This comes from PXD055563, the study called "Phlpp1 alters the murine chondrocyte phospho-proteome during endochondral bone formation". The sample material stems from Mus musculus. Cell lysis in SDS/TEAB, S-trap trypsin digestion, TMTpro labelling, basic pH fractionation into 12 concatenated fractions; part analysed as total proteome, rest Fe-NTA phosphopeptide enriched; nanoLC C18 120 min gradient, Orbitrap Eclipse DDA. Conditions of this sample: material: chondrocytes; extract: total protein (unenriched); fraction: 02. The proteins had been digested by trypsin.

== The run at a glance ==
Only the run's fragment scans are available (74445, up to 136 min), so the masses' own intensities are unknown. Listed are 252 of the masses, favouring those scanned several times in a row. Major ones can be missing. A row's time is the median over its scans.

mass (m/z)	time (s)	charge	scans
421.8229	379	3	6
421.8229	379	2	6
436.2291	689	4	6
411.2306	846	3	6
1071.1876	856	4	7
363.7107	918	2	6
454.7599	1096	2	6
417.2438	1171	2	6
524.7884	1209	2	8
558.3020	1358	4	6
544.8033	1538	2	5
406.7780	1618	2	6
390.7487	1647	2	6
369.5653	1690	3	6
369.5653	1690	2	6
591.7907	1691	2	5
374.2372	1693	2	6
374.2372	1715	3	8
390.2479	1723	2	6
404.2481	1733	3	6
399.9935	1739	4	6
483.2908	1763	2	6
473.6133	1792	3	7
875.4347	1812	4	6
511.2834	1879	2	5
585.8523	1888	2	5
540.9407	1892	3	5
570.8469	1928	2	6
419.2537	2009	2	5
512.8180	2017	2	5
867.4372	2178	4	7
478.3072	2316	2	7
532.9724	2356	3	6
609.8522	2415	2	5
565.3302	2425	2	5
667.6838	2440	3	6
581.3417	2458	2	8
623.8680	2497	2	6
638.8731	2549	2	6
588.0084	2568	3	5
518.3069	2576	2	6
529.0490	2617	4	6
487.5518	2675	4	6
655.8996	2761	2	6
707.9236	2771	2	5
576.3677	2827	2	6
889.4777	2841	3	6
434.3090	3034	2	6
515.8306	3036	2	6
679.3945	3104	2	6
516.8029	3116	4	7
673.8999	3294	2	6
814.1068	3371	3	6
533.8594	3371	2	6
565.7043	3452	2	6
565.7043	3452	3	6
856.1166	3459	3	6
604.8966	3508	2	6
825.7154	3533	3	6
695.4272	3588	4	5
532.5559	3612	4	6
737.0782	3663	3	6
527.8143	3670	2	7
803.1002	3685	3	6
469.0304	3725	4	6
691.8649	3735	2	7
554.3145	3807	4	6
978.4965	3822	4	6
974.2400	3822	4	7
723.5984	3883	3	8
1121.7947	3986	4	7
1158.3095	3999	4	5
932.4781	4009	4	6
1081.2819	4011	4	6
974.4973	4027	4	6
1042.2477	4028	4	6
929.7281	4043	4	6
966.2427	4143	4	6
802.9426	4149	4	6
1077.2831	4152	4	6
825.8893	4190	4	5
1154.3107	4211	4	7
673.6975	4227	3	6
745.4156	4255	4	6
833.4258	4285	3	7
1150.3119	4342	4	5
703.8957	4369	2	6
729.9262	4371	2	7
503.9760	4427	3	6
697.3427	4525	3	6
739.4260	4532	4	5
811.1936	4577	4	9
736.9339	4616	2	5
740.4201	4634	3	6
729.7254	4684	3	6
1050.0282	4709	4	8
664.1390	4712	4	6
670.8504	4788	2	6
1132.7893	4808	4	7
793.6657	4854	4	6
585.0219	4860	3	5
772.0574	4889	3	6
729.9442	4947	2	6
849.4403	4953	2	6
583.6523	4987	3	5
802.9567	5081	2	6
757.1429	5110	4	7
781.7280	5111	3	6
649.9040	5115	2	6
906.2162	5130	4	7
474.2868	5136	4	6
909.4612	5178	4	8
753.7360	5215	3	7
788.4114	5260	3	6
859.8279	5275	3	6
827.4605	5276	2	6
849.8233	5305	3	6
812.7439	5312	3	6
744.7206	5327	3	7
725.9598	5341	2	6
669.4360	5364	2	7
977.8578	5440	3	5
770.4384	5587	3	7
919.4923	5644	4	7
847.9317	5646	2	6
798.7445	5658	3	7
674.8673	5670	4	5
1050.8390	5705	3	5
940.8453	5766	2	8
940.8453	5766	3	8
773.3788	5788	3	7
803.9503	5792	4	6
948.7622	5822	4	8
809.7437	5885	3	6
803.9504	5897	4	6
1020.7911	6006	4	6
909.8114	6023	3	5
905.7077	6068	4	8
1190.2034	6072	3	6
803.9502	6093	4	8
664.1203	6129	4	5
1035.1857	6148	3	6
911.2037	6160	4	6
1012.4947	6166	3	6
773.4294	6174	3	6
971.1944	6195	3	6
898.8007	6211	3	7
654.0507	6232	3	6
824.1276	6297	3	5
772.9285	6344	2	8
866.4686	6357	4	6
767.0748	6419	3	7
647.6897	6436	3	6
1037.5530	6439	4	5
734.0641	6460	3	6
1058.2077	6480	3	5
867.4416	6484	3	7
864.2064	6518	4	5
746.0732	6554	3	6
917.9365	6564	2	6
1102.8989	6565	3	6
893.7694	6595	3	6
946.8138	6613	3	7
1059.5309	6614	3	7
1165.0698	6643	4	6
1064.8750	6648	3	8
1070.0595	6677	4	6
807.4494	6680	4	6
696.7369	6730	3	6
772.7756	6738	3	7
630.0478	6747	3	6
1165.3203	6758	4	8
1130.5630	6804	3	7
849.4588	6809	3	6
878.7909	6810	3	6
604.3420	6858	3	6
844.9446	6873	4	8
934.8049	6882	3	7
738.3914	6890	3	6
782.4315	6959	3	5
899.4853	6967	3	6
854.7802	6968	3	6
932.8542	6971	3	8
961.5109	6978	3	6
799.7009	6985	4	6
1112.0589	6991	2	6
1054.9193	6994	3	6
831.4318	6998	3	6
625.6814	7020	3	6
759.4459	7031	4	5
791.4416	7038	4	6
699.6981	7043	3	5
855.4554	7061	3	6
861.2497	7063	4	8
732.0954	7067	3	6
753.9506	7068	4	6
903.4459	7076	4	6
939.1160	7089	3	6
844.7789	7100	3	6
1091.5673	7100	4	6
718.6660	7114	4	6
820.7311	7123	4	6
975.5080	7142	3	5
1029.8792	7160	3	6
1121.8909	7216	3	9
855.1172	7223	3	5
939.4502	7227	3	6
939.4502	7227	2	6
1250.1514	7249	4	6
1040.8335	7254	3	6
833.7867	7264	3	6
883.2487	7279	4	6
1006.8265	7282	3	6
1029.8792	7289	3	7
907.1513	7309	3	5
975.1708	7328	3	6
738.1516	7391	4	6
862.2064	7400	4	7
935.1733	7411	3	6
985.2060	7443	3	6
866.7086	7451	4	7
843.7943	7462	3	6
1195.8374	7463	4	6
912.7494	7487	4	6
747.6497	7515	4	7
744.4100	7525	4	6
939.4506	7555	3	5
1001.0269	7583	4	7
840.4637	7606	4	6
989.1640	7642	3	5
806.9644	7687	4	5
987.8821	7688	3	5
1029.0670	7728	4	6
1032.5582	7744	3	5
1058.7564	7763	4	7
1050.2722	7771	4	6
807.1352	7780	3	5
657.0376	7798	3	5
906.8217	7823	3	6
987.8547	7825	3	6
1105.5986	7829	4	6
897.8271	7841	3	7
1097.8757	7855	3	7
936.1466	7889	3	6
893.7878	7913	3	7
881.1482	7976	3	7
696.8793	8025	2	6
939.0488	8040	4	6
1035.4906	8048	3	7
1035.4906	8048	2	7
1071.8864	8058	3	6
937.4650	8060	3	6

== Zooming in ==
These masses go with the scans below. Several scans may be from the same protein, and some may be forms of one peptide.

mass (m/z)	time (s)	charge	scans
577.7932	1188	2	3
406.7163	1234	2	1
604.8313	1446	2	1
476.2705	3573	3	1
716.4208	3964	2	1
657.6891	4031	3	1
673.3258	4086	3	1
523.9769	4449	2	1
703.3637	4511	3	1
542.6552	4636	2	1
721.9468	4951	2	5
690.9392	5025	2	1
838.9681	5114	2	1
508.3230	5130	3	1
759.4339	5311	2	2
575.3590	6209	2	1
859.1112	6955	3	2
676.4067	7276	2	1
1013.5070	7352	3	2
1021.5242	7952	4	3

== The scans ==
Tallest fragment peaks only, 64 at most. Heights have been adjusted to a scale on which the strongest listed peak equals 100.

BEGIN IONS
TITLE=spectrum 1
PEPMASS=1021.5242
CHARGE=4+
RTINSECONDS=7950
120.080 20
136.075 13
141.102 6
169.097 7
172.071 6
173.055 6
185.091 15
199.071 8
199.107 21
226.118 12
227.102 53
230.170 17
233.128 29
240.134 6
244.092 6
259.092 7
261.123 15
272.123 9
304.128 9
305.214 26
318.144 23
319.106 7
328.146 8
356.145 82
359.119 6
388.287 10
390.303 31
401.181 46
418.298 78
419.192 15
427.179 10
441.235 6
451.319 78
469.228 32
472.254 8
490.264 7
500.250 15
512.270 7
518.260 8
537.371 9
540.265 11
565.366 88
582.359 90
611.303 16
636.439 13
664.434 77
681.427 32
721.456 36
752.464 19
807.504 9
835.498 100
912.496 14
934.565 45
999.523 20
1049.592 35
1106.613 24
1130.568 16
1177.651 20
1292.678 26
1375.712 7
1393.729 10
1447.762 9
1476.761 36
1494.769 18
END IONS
Proposed sequence: [TMTpro]-IFVGNVDGADTTPEELAALFAPYGTVMSC[Carbamidomethyl]AVMK[TMTpro] - 99%
Source protein: RNA-binding protein 14 (Rbm14, Q8C2Q3)
Annotated peaks:
imm. F: 120.08
imm. Y: 136.08
int. AP-CO: 141.10
int. AP: 169.10
int. GN: 172.07
int. DG: 173.06
int. TP: 199.11
int. PE: 227.10
int. PY-CO: 233.13
int. DGA: 244.09
int. EE: 259.09
int. PY: 261.12
int. VDG: 272.12
whole tag: 305.21
int. PYG: 318.14
int. SC[Carbamidomethyl]A: 319.11
int. PEE: 356.15
int. DGAD: 359.12
a1: 390.30
b1: 418.30
int. PYGT: 419.19
y1: 451.32
int. PEEL: 469.23
int. PYGTV: 518.26
a2: 537.37
int. PEELA: 540.27
b2: 565.37
y2: 582.36
int. PEELAA: 611.30
a3: 636.44
b3: 664.43
y3: 681.43
b4: 721.46
y4: 752.46
a5: 807.50
b5: 835.50
y5: 912.50
b6: 934.57
y6: 999.52
b7: 1049.59
b8: 1106.61
y7: 1130.57
b9: 1177.65
b10: 1292.68
b11-H2O: 1375.71
b11: 1393.73
b12-H2O: 1476.76
b12: 1494.77

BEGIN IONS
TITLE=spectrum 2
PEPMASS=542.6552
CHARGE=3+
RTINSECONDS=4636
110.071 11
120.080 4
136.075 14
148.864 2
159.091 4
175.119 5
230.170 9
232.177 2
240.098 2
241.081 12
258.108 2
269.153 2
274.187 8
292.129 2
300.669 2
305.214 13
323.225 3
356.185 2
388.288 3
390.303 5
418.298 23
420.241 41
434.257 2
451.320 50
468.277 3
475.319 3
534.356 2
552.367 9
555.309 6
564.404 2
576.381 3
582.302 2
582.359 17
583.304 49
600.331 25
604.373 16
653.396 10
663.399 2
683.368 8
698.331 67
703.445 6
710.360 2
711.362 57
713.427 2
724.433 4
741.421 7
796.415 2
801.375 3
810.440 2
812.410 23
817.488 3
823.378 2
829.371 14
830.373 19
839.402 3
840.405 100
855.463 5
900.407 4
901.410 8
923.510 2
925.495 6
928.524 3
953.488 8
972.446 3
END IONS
Proposed sequence: [TMTpro]-IWVNEQTK[TMTpro] - 99%
Source protein: Dipeptidyl peptidase 9 (Dpp9, Q8BVG4)
Annotated peaks:
imm. W: 159.09
whole tag: 305.21
a1: 390.30
b1: 418.30
y1: 451.32
y2-H2O: 534.36
y2: 552.37
a2: 576.38
b2: 604.37
y3-NH3: 663.40
b3: 703.45
b4: 817.49
y5: 923.51
b5-H2O: 928.52
Further peaks fit a co-eluting peptide: [TMTpro]-YDDMAAAMK[TMTpro] (3+, m/z 541.95): y2 582.36, b2 583.30, y3 653.40, b3 698.33, y4 724.43, b4 829.37, b5 900.41

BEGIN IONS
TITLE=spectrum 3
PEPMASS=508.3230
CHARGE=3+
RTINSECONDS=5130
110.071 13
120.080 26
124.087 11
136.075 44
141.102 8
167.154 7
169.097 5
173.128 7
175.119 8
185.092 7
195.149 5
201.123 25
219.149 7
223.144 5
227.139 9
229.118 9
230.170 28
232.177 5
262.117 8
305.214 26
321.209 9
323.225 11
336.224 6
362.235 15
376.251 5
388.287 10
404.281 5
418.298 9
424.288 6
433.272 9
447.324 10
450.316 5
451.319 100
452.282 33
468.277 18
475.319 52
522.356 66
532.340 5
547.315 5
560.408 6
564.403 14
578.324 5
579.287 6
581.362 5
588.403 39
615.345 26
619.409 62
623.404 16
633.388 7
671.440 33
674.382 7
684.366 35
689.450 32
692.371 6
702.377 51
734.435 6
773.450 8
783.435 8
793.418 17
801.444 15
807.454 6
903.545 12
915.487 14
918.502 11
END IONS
Proposed sequence: [TMTpro]-GLLTVDPAK[TMTpro] picked at isotope +1 - 99%
Source protein: Ribosomal protein S6 kinase alpha-4 (Rps6ka4, Q9Z2B9)
Annotated peaks:
whole tag: 305.21
b1: 362.24
a2: 447.32
y1: 451.32
b2: 475.32
y2: 522.36
a3: 560.41
b3: 588.40
y3: 619.41
b4-H2O: 671.44
b4: 689.45
y4: 734.44
b6: 903.55

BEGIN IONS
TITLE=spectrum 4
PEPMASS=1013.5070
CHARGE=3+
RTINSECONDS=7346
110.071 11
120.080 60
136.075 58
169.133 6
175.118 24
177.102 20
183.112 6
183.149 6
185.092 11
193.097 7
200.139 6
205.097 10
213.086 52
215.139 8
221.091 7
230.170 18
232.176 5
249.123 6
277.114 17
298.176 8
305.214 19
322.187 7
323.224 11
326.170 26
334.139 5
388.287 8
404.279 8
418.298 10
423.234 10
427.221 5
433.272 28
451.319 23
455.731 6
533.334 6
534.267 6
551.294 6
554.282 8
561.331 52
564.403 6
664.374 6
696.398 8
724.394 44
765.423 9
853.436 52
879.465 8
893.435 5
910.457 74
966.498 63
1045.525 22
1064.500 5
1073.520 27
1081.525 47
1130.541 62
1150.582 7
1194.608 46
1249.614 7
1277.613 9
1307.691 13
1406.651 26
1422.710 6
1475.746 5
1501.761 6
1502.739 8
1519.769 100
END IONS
Proposed sequence: [TMTpro]-QQYEGYGFEIPDILDSNTLQTFR - 99%
Source protein: Translation machinery-associated protein 16 (Tma16, Q9CR02)
Annotated peaks:
imm. F: 120.08
imm. Y: 136.08
y1: 175.12
int. GF-CO: 177.10
int. PD-CO: 185.09
int. GY-CO: 193.10
int. GF: 205.10
int. PD: 213.09
int. TL: 215.14
int. GY: 221.09
int. TF: 249.12
whole tag: 305.21
y2: 322.19
int. IPD: 326.17
int. GFE: 334.14
y3: 423.23
b1: 433.27
a2: 533.33
y4-NH3: 534.27
y4: 551.29
int. PDILD: 554.28
b2: 561.33
y5: 664.37
a3: 696.40
b3: 724.39
y6: 765.42
b4: 853.44
y7: 879.47
b5-NH3: 893.44
b5: 910.46
y8: 966.50
a6: 1045.53
y9-NH3: 1064.50
b6: 1073.52
y9: 1081.53
b7: 1130.54
y10: 1194.61
a8: 1249.61
b8: 1277.61
y11: 1307.69
b9: 1406.65
y12: 1422.71
y13-H2O: 1501.76

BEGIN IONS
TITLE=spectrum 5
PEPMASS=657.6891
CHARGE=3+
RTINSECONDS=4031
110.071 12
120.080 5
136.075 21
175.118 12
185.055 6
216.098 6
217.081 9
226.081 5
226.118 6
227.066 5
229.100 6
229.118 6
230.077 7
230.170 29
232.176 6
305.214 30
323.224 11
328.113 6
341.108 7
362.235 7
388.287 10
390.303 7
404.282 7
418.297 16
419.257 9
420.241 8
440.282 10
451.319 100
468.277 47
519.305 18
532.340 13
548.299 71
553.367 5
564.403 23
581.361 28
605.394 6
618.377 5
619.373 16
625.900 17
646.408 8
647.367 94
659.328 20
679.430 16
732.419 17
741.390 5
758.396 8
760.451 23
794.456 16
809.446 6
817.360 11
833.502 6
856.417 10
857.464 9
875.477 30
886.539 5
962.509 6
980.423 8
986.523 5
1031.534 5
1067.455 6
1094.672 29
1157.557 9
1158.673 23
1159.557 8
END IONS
Proposed sequence: [TMTpro]-GGEVLDSSQDDIK[TMTpro] - 99%
Source protein: ATP-dependent clpX-like chaperone, mitochondrial (Clpx, Q9JHS4)
Annotated peaks:
int. SQ: 216.10
int. EV: 229.12
whole tag: 305.21
b1: 362.24
b2: 419.26
y1: 451.32
b3: 548.30
y2: 564.40
a4: 619.37
b4: 647.37
y3: 679.43
b5: 760.45
y4: 794.46
b6-H2O: 857.46
b6: 875.48
b7: 962.51
b8-H2O: 1031.53

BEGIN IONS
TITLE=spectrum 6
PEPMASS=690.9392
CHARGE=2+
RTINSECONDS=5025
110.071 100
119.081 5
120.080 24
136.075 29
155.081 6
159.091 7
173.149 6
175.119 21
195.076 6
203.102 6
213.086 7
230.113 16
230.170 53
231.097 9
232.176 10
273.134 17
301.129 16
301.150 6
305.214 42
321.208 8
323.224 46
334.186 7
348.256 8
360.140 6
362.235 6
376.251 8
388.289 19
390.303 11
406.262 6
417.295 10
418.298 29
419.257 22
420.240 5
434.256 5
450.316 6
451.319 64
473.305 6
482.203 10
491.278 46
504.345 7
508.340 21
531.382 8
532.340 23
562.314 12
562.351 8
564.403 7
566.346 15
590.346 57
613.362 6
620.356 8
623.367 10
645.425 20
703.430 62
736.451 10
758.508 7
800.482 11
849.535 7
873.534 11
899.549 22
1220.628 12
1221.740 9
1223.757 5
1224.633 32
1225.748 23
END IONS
Proposed sequence: [TMTpro]-LNLIGDK[TMTpro] - 98%
Source protein: Translation machinery-associated protein 16 (Tma16, Q9CR02)
Annotated peaks:
whole tag: 305.21
a1: 390.30
b1: 418.30
y1: 451.32
a2: 504.35
b2: 532.34
y2: 566.35
y3: 623.37
b3: 645.43
y4: 736.45
b4: 758.51
y5: 849.54

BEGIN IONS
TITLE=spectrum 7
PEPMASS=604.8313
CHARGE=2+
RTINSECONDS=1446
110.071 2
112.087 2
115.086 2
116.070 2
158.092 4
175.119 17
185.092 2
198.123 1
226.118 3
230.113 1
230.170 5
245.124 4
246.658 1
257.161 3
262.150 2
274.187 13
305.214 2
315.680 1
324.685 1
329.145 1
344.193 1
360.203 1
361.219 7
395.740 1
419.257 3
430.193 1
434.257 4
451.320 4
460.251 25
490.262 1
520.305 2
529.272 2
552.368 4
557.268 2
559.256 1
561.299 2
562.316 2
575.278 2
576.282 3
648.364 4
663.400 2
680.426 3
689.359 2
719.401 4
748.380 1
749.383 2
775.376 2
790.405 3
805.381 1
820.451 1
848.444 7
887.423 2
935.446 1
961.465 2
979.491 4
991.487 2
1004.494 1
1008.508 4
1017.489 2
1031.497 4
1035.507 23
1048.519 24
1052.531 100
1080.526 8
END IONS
Proposed sequence: [TMTpro]-NTQAEVSR - 99%
Source protein: Ribosomal protein S6 kinase alpha-4 (Rps6ka4, Q9Z2B9)
Annotated peaks:
imm. R-NH3: 112.09
y1-NH3: 158.09
y1: 175.12
y2-NH3: 245.12
y2: 262.15
whole tag: 305.21
y3-NH3: 344.19
y3: 361.22
b1: 419.26
y4: 490.26
b2: 520.31
y5: 561.30
b3: 648.36
y6: 689.36
b4: 719.40
y7: 790.41
a5: 820.45
b5: 848.44

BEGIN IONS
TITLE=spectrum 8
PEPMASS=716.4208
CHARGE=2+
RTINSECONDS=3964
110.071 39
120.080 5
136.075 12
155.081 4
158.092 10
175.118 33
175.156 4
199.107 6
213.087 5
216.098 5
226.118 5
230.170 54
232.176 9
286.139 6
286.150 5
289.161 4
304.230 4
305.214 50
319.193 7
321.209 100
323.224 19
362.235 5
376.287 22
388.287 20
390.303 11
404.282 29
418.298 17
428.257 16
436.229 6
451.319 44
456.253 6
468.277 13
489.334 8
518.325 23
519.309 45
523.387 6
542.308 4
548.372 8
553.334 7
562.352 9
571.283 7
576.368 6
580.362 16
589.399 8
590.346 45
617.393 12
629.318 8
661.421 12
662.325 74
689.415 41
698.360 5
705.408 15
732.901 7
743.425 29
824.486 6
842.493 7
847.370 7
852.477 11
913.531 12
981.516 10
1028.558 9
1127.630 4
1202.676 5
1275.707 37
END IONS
Proposed sequence: [TMTpro]-VDAVYEK[TMTpro] - 99%
Source protein: Collagenase 3 (Mmp13, P33435)
Annotated peaks:
imm. Y: 136.08
int. DAV: 286.14
whole tag: 305.21
a1: 376.29
b1: 404.28
y1: 451.32
b2: 519.31
a3: 562.35
y2: 580.36
b3: 590.35
a4: 661.42
b4: 689.42
y3: 743.43
y4-H2O: 824.49
y4: 842.49
b5: 852.48
y5: 913.53
b6: 981.52
y6: 1028.56

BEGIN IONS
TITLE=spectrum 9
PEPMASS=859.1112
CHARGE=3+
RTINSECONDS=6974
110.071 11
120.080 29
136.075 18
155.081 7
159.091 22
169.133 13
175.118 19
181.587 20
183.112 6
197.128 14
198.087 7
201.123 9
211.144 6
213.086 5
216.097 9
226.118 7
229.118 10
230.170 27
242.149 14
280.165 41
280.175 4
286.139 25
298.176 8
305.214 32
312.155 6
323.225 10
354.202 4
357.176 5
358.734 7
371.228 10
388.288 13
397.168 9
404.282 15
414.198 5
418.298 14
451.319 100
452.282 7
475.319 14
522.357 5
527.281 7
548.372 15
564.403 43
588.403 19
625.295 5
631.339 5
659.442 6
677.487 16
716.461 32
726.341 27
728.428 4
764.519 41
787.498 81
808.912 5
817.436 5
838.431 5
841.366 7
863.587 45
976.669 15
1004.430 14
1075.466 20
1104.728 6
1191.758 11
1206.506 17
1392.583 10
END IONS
Proposed sequence: [TMTpro]-VAIAGAPVTVWMAYDTGYTER - 99%
Source protein: Dipeptidyl peptidase 9 (Dpp9, Q8BVG4)
Annotated peaks:
imm. Y: 136.08
imm. W: 159.09
y1: 175.12
int. GAP: 226.12
int. IAG: 242.15
int. PVT-H2O: 280.17
int. PVT: 298.18
whole tag: 305.21
b1: 404.28
b2: 475.32
b3: 588.40
y5: 625.30
b4: 659.44
b5: 716.46
y6: 726.34
b6: 787.50
y7: 841.37
y8: 1004.43
y9: 1075.47
y10: 1206.51
y11: 1392.58

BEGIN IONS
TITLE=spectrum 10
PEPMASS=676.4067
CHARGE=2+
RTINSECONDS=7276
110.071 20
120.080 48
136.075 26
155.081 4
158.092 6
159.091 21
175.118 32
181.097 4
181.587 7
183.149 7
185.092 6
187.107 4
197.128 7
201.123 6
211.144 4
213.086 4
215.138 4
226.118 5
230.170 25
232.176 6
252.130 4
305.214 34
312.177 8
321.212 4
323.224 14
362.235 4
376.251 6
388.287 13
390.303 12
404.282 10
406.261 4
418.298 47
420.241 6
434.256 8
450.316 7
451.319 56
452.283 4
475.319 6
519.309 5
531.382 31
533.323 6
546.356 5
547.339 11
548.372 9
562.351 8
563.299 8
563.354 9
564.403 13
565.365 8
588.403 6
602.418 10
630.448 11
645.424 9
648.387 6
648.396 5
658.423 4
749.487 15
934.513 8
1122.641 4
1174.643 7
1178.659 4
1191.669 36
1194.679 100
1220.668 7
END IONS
Proposed sequence: [TMTpro]-LIAFWLER - 90%
Source protein: Motile sperm domain-containing protein 2 (Mospd2, Q9CWP6)
Annotated peaks:
imm. F: 120.08
y1-NH3: 158.09
imm. W: 159.09
y1: 175.12
whole tag: 305.21
a1: 390.30
b1: 418.30
b2: 531.38
b3: 602.42
b4: 749.49
y7: 934.51

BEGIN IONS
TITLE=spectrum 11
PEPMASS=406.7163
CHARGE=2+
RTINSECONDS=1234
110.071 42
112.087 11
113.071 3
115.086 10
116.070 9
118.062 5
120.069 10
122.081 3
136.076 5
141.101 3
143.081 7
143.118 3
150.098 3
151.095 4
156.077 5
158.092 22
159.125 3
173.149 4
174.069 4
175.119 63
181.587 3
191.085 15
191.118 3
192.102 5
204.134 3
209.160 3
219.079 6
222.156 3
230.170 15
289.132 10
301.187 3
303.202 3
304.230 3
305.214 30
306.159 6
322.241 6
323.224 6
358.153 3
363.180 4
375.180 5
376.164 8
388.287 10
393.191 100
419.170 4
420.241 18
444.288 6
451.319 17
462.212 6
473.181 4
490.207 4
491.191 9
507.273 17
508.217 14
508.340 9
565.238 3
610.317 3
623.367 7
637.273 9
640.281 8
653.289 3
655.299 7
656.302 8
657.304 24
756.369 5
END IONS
Proposed sequence: no peptide assigned

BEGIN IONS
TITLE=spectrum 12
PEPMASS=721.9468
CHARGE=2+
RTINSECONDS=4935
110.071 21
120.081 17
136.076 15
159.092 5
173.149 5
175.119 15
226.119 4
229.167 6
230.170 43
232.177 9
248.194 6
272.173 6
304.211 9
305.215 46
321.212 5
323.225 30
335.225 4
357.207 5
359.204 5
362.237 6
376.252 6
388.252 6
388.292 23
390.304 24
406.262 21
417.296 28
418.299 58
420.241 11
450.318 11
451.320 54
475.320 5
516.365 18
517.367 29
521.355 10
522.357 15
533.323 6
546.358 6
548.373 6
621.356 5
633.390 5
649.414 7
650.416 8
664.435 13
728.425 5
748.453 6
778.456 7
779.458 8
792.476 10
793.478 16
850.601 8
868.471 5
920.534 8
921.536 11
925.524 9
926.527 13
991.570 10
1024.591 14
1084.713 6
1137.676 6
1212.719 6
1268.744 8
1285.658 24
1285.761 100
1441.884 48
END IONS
Proposed sequence: [TMTpro]-LVFEQAK[TMTpro] - 99%
Source protein: Protein Niban 2 (Niban2, Q8R1F1)
Annotated peaks:
imm. F: 120.08
whole tag: 305.22
a1: 390.30
b1: 418.30
y1: 451.32
b2: 517.37
y2: 522.36
y3-NH3: 633.39
y3: 650.42
b3: 664.44
y4: 779.46
b4: 793.48
b5: 921.54
y5: 926.53

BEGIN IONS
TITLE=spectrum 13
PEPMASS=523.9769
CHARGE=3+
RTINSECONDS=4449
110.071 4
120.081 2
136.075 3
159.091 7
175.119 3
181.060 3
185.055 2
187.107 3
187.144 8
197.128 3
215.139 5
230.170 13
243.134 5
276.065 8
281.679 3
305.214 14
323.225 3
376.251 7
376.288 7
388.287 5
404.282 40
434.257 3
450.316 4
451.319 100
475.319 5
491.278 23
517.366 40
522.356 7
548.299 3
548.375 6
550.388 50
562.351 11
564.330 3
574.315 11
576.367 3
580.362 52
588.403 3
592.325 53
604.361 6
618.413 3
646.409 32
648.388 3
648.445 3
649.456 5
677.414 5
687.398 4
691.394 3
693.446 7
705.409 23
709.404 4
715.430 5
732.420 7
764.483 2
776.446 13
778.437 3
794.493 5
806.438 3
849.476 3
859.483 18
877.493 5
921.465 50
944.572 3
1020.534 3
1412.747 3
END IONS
Proposed sequence: [TMTpro]-VIEC[Carbamidomethyl]DVVK[TMTpro] - 99%
Source protein: RNA-binding protein 14 (Rbm14, Q8C2Q3)
Annotated peaks:
int. IE-CO: 215.14
int. IE: 243.13
int. C[Carbamidomethyl]D: 276.07
whole tag: 305.21
a1: 376.29
b1: 404.28
y1: 451.32
b2: 517.37
y2: 550.39
a3: 618.41
b3: 646.41
y3: 649.46
y4: 764.48
b4: 806.44
b5: 921.47
b6: 1020.53

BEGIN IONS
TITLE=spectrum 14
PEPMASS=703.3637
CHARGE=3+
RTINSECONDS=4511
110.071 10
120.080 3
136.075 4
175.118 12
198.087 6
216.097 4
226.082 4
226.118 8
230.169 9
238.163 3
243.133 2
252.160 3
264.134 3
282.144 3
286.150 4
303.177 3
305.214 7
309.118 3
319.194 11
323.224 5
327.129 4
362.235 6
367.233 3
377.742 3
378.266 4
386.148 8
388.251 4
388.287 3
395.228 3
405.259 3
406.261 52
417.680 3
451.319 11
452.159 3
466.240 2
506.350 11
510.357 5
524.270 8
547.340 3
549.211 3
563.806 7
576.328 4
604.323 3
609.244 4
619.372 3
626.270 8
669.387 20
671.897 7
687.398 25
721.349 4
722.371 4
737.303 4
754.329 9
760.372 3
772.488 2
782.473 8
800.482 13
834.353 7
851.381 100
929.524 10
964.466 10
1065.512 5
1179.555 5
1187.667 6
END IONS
Proposed sequence: [TMTpro]-TPPSLENTLPQC[Carbamidomethyl]YQR - 99%
Source protein: Zinc transporter 7 (Slc30a7, Q9JKN1)
Annotated peaks:
imm. Y: 136.08
y1: 175.12
int. NT-H2O: 198.09
int. NT: 216.10
int. PQ: 226.12
int. LE: 243.13
int. PPS-H2O: 264.13
int. PPS: 282.14
y2-NH3: 286.15
y2: 303.18
whole tag: 305.21
a1: 378.27
int. PQC[Carbamidomethyl]: 386.15
int. PPSL: 395.23
b1: 406.26
y6-NH3++: 417.68
int. QC[Carbamidomethyl]Y: 452.16
y3: 466.24
int. PPSLE: 524.27
int. PQC[Carbamidomethyl]Y: 549.21
y4-NH3: 609.24
y4: 626.27
b4-H2O: 669.39
b4: 687.40
y5-NH3: 737.30
y5: 754.33
a5: 772.49
b5-H2O: 782.47
b5: 800.48
y6-NH3: 834.35
y6: 851.38
b6: 929.52
y7: 964.47
y8: 1065.51
y9: 1179.56

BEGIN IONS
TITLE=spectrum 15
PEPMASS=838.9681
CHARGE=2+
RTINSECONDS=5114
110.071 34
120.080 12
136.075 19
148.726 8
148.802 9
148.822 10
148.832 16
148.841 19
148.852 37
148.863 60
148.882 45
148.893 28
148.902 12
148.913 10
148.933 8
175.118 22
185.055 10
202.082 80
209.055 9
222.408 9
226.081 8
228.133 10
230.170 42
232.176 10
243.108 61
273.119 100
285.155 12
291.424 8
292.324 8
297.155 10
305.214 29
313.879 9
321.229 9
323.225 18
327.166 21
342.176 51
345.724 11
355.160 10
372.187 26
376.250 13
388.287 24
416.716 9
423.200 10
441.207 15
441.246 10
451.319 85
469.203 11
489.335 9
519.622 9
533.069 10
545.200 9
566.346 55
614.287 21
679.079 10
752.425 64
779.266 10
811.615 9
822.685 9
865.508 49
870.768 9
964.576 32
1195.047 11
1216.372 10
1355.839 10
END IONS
Proposed sequence: SNAVNQVVLWDK[TMTpro] - 99%
Source protein: Adipocyte-related X-chromosome expressed sequence 1 (Arxes1, C0HK79)
Annotated peaks:
b2-NH3: 185.06
b2: 202.08
b3: 273.12
int. NAV: 285.16
whole tag: 305.21
int. VNQ: 342.18
b4-NH3: 355.16
b4: 372.19
int. VNQV: 441.25
y1: 451.32
b5-NH3: 469.20
y2: 566.35
b6: 614.29
y3: 752.43
y4: 865.51
y5: 964.58

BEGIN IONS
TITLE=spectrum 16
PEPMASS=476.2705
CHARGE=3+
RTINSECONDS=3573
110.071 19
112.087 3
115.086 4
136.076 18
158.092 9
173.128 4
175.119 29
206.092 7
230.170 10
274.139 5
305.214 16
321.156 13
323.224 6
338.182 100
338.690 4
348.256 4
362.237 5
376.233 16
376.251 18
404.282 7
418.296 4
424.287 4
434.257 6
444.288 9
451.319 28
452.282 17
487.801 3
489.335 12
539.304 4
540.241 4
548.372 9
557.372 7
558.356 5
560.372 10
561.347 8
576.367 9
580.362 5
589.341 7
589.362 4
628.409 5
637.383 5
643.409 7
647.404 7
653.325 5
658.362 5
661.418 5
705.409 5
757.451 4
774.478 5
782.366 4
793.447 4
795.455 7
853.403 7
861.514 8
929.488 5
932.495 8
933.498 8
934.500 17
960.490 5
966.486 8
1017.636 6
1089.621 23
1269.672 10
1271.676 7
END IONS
Proposed sequence: [TMTpro]-RLAELSDYR - 99%
Source protein: RNA-binding protein 14 (Rbm14, Q8C2Q3)
Annotated peaks:
imm. R-NH3: 112.09
imm. Y: 136.08
y1-NH3: 158.09
y1: 175.12
whole tag: 305.21
y2-NH3: 321.16
b3++: 323.22
y2: 338.18
b5++: 444.29
b6++: 487.80
y4: 540.24
b2-NH3: 557.37
b3-NH3: 628.41
y5: 653.33
b4-NH3: 757.45
b4: 774.48
y6: 782.37
y7: 853.40
y8: 966.49
b7: 1089.62

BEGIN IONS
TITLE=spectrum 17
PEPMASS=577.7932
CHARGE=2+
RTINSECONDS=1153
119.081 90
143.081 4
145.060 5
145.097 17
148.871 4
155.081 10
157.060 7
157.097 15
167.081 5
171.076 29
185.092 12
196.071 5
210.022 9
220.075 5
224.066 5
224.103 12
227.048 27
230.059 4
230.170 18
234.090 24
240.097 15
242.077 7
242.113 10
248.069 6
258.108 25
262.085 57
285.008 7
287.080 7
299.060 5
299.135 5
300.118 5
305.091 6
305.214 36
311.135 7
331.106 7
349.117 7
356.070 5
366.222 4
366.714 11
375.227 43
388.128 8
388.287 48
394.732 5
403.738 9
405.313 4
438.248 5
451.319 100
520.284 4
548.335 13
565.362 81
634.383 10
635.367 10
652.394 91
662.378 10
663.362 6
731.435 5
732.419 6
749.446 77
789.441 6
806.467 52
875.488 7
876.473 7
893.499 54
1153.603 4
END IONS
Proposed sequence: none found

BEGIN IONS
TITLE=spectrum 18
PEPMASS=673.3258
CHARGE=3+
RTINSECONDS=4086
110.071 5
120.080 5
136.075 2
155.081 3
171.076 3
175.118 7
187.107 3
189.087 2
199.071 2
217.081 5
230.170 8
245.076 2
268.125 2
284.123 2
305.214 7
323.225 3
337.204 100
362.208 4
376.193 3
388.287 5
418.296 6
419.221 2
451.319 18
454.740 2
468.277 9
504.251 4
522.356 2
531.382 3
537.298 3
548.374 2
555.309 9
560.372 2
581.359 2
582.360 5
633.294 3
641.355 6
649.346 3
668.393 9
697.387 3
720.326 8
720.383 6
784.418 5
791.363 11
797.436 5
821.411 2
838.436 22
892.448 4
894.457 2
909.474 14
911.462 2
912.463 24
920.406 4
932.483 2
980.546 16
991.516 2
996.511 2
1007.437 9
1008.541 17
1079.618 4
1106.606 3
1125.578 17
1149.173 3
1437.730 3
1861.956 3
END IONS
Proposed sequence: [TMTpro]-YSLEDVSEASEQSNR - 99%
Source protein: U5 small nuclear ribonucleoprotein TSSC4 (Tssc4, Q9JHE7)
Annotated peaks:
imm. Y: 136.08
y1: 175.12
whole tag: 305.21
y3: 376.19
b1: 468.28
y4: 504.25
b2-H2O: 537.30
b2: 555.31
y5: 633.29
b3: 668.39
y6: 720.33
y7: 791.36
b4: 797.44
b5-H2O: 894.46
b5: 912.46
y8: 920.41
y9: 1007.44
Further peaks fit a co-eluting peptide: [TMTpro]-RFDDAVVQSDMK[TMTpro] (3+, m/z 673.70): y1 451.32, y2 582.36, y3 697.39, y4 784.42, b4 838.44, b5 909.47, b6 1008.54, b10 1437.73

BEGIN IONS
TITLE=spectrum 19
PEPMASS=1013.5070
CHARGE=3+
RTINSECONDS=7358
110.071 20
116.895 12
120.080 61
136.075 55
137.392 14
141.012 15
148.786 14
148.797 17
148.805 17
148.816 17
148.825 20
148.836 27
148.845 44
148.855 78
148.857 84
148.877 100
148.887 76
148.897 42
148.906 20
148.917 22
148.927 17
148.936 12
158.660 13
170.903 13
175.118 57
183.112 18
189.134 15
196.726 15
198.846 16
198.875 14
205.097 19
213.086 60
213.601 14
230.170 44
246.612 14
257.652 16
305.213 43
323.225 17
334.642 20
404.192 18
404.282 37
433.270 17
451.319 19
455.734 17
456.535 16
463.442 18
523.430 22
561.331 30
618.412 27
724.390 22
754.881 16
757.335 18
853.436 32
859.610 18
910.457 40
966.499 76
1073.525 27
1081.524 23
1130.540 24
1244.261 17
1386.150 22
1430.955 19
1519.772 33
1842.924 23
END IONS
The same precursor as scan 4 and at about the same time. Recurring here: scan 4's b3, b4, b5, b6, b7, y1, y8 and y9.
Proposed sequence: [TMTpro]-QQYEGYGFEIPDILDSNTLQTFR - 99%
Source protein: Translation machinery-associated protein 16 (Tma16, Q9CR02)
Annotated peaks:
imm. F: 120.08
imm. Y: 136.08
y1: 175.12
whole tag: 305.21
b1: 433.27
b2: 561.33
b3: 724.39
b4: 853.44
b5: 910.46
y8: 966.50
b6: 1073.53
y9: 1081.52
b7: 1130.54
y13: 1519.77

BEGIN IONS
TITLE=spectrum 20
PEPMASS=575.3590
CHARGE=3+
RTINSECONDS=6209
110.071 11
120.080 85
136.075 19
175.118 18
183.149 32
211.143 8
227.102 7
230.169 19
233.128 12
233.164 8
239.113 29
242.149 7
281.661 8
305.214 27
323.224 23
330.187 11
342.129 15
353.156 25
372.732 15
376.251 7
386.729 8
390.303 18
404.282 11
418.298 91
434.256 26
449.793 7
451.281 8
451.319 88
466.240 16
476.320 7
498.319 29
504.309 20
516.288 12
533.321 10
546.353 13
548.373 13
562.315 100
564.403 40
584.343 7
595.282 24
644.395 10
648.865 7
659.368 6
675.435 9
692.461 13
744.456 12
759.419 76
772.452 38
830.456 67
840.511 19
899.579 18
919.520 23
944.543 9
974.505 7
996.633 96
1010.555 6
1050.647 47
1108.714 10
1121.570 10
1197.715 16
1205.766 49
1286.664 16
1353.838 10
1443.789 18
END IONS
Proposed sequence: [TMTpro]-EQPIFLQLK[TMTpro] - 99%
Source protein: CMP-N-acetylneuraminate-beta-galactosamide-alpha-2,3-sialyltransferase 4 (St3gal4, Q91Y74)
Annotated peaks:
imm. F: 120.08
whole tag: 305.21
b1: 434.26
y1: 451.32
b2: 562.32
y2: 564.40
b3: 659.37
y3-NH3: 675.44
y3: 692.46
a4: 744.46
b4: 772.45
b5: 919.52
Further peaks fit a co-eluting peptide: [TMTpro]-LPEDAIFPLPPPRPK[TMTpro] (4+, m/z 574.60): y2 548.37, b3 644.40, b4 759.42, b5 830.46, y7 1108.71, y8 1205.77

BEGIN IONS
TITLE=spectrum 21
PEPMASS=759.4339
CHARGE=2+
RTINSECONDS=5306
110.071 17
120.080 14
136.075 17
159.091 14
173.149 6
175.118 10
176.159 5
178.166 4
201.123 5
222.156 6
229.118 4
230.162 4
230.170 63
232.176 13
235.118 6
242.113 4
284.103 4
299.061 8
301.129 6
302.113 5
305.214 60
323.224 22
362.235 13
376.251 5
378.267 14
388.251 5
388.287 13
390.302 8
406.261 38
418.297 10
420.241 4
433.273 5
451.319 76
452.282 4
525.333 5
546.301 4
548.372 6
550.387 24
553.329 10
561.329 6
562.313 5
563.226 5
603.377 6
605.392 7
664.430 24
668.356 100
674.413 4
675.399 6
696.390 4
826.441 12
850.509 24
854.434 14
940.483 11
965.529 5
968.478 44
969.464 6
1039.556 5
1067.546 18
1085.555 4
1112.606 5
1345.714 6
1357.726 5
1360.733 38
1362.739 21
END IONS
Proposed sequence: [TMTpro]-TFDWNVK[TMTpro] - 99%
Source protein: Adipocyte-related X-chromosome expressed sequence 1 (Arxes1, C0HK79)
Annotated peaks:
imm. F: 120.08
imm. W: 159.09
int. WN: 301.13
int. DW: 302.11
whole tag: 305.21
a1: 378.27
b1: 406.26
y1: 451.32
a2: 525.33
y2: 550.39
b2: 553.33
int. FDWN: 563.23
y3: 664.43
b3: 668.36
a4: 826.44
y4: 850.51
b4: 854.43
a5: 940.48
y5: 965.53
b5: 968.48
a6: 1039.56
b6: 1067.55
y6: 1112.61

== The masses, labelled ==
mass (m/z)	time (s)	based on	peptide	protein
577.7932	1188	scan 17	unassigned	-
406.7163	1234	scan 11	unassigned	-
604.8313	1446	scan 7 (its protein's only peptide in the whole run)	[TMTpro]-NTQAEVSR	Rps6ka4 (rests on one peptide)
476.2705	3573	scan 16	[TMTpro]-RLAELSDYR	Rbm14
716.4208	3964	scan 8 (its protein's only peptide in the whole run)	[TMTpro]-VDAVYEK[TMTpro]	Mmp13 (rests on one peptide)
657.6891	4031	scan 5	[TMTpro]-GGEVLDSSQDDIK[TMTpro]	Clpx
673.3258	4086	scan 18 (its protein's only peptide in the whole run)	[TMTpro]-YSLEDVSEASEQSNR	Tssc4 (rests on one peptide)
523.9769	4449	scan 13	[TMTpro]-VIEC[Carbamidomethyl]DVVK[TMTpro]	Rbm14
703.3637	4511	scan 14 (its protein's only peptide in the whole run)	[TMTpro]-TPPSLENTLPQC[Carbamidomethyl]YQR	Slc30a7 (rests on one peptide)
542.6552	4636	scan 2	[TMTpro]-IWVNEQTK[TMTpro]	Dpp9
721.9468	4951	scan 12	[TMTpro]-LVFEQAK[TMTpro]	Niban2
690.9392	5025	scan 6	[TMTpro]-LNLIGDK[TMTpro]	Tma16
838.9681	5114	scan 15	SNAVNQVVLWDK[TMTpro]	Arxes1
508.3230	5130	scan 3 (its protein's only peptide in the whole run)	[TMTpro]-GLLTVDPAK[TMTpro] picked at isotope +1	Rps6ka4 (rests on one peptide)
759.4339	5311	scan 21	[TMTpro]-TFDWNVK[TMTpro]	Arxes1
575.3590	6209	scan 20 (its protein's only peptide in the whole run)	[TMTpro]-EQPIFLQLK[TMTpro]	St3gal4 (rests on one peptide)
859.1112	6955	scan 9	[TMTpro]-VAIAGAPVTVWMAYDTGYTER	Dpp9
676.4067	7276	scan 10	[TMTpro]-LIAFWLER	Mospd2
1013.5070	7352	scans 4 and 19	[TMTpro]-QQYEGYGFEIPDILDSNTLQTFR	Tma16
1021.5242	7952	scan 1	[TMTpro]-IFVGNVDGADTTPEELAALFAPYGTVMSC[Carbamidomethyl]AVMK[TMTpro]	Rbm14

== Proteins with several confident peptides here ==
- Scans 1, 13 and 16: 3 peptides of RNA-binding protein 14 (Rbm14, Q8C2Q3). These scans cover residues 3-35, 105-112 and 607-615 of its 669 residues.
- Scans 2 and 9: 2 peptides of Dipeptidyl peptidase 9 (Dpp9, Q8BVG4). These scans cover residues 503-510 and 748-768 of its 862 residues.
- Scans 3 and 7: 2 peptides of Ribosomal protein S6 kinase alpha-4 (Rps6ka4, Q9Z2B9). These scans cover residues 245-252 and 653-661 of its 773 residues.
- Scans 4, 6 and 19: 2 peptides of Translation machinery-associated protein 16 (Tma16, Q9CR02). These scans cover residues 48-54 and 122-144 of its 221 residues.
- Scans 15 and 21: 2 peptides of Adipocyte-related X-chromosome expressed sequence 1 (Arxes1, C0HK79). These scans cover residues 77-83 and 97-108 of its 180 residues.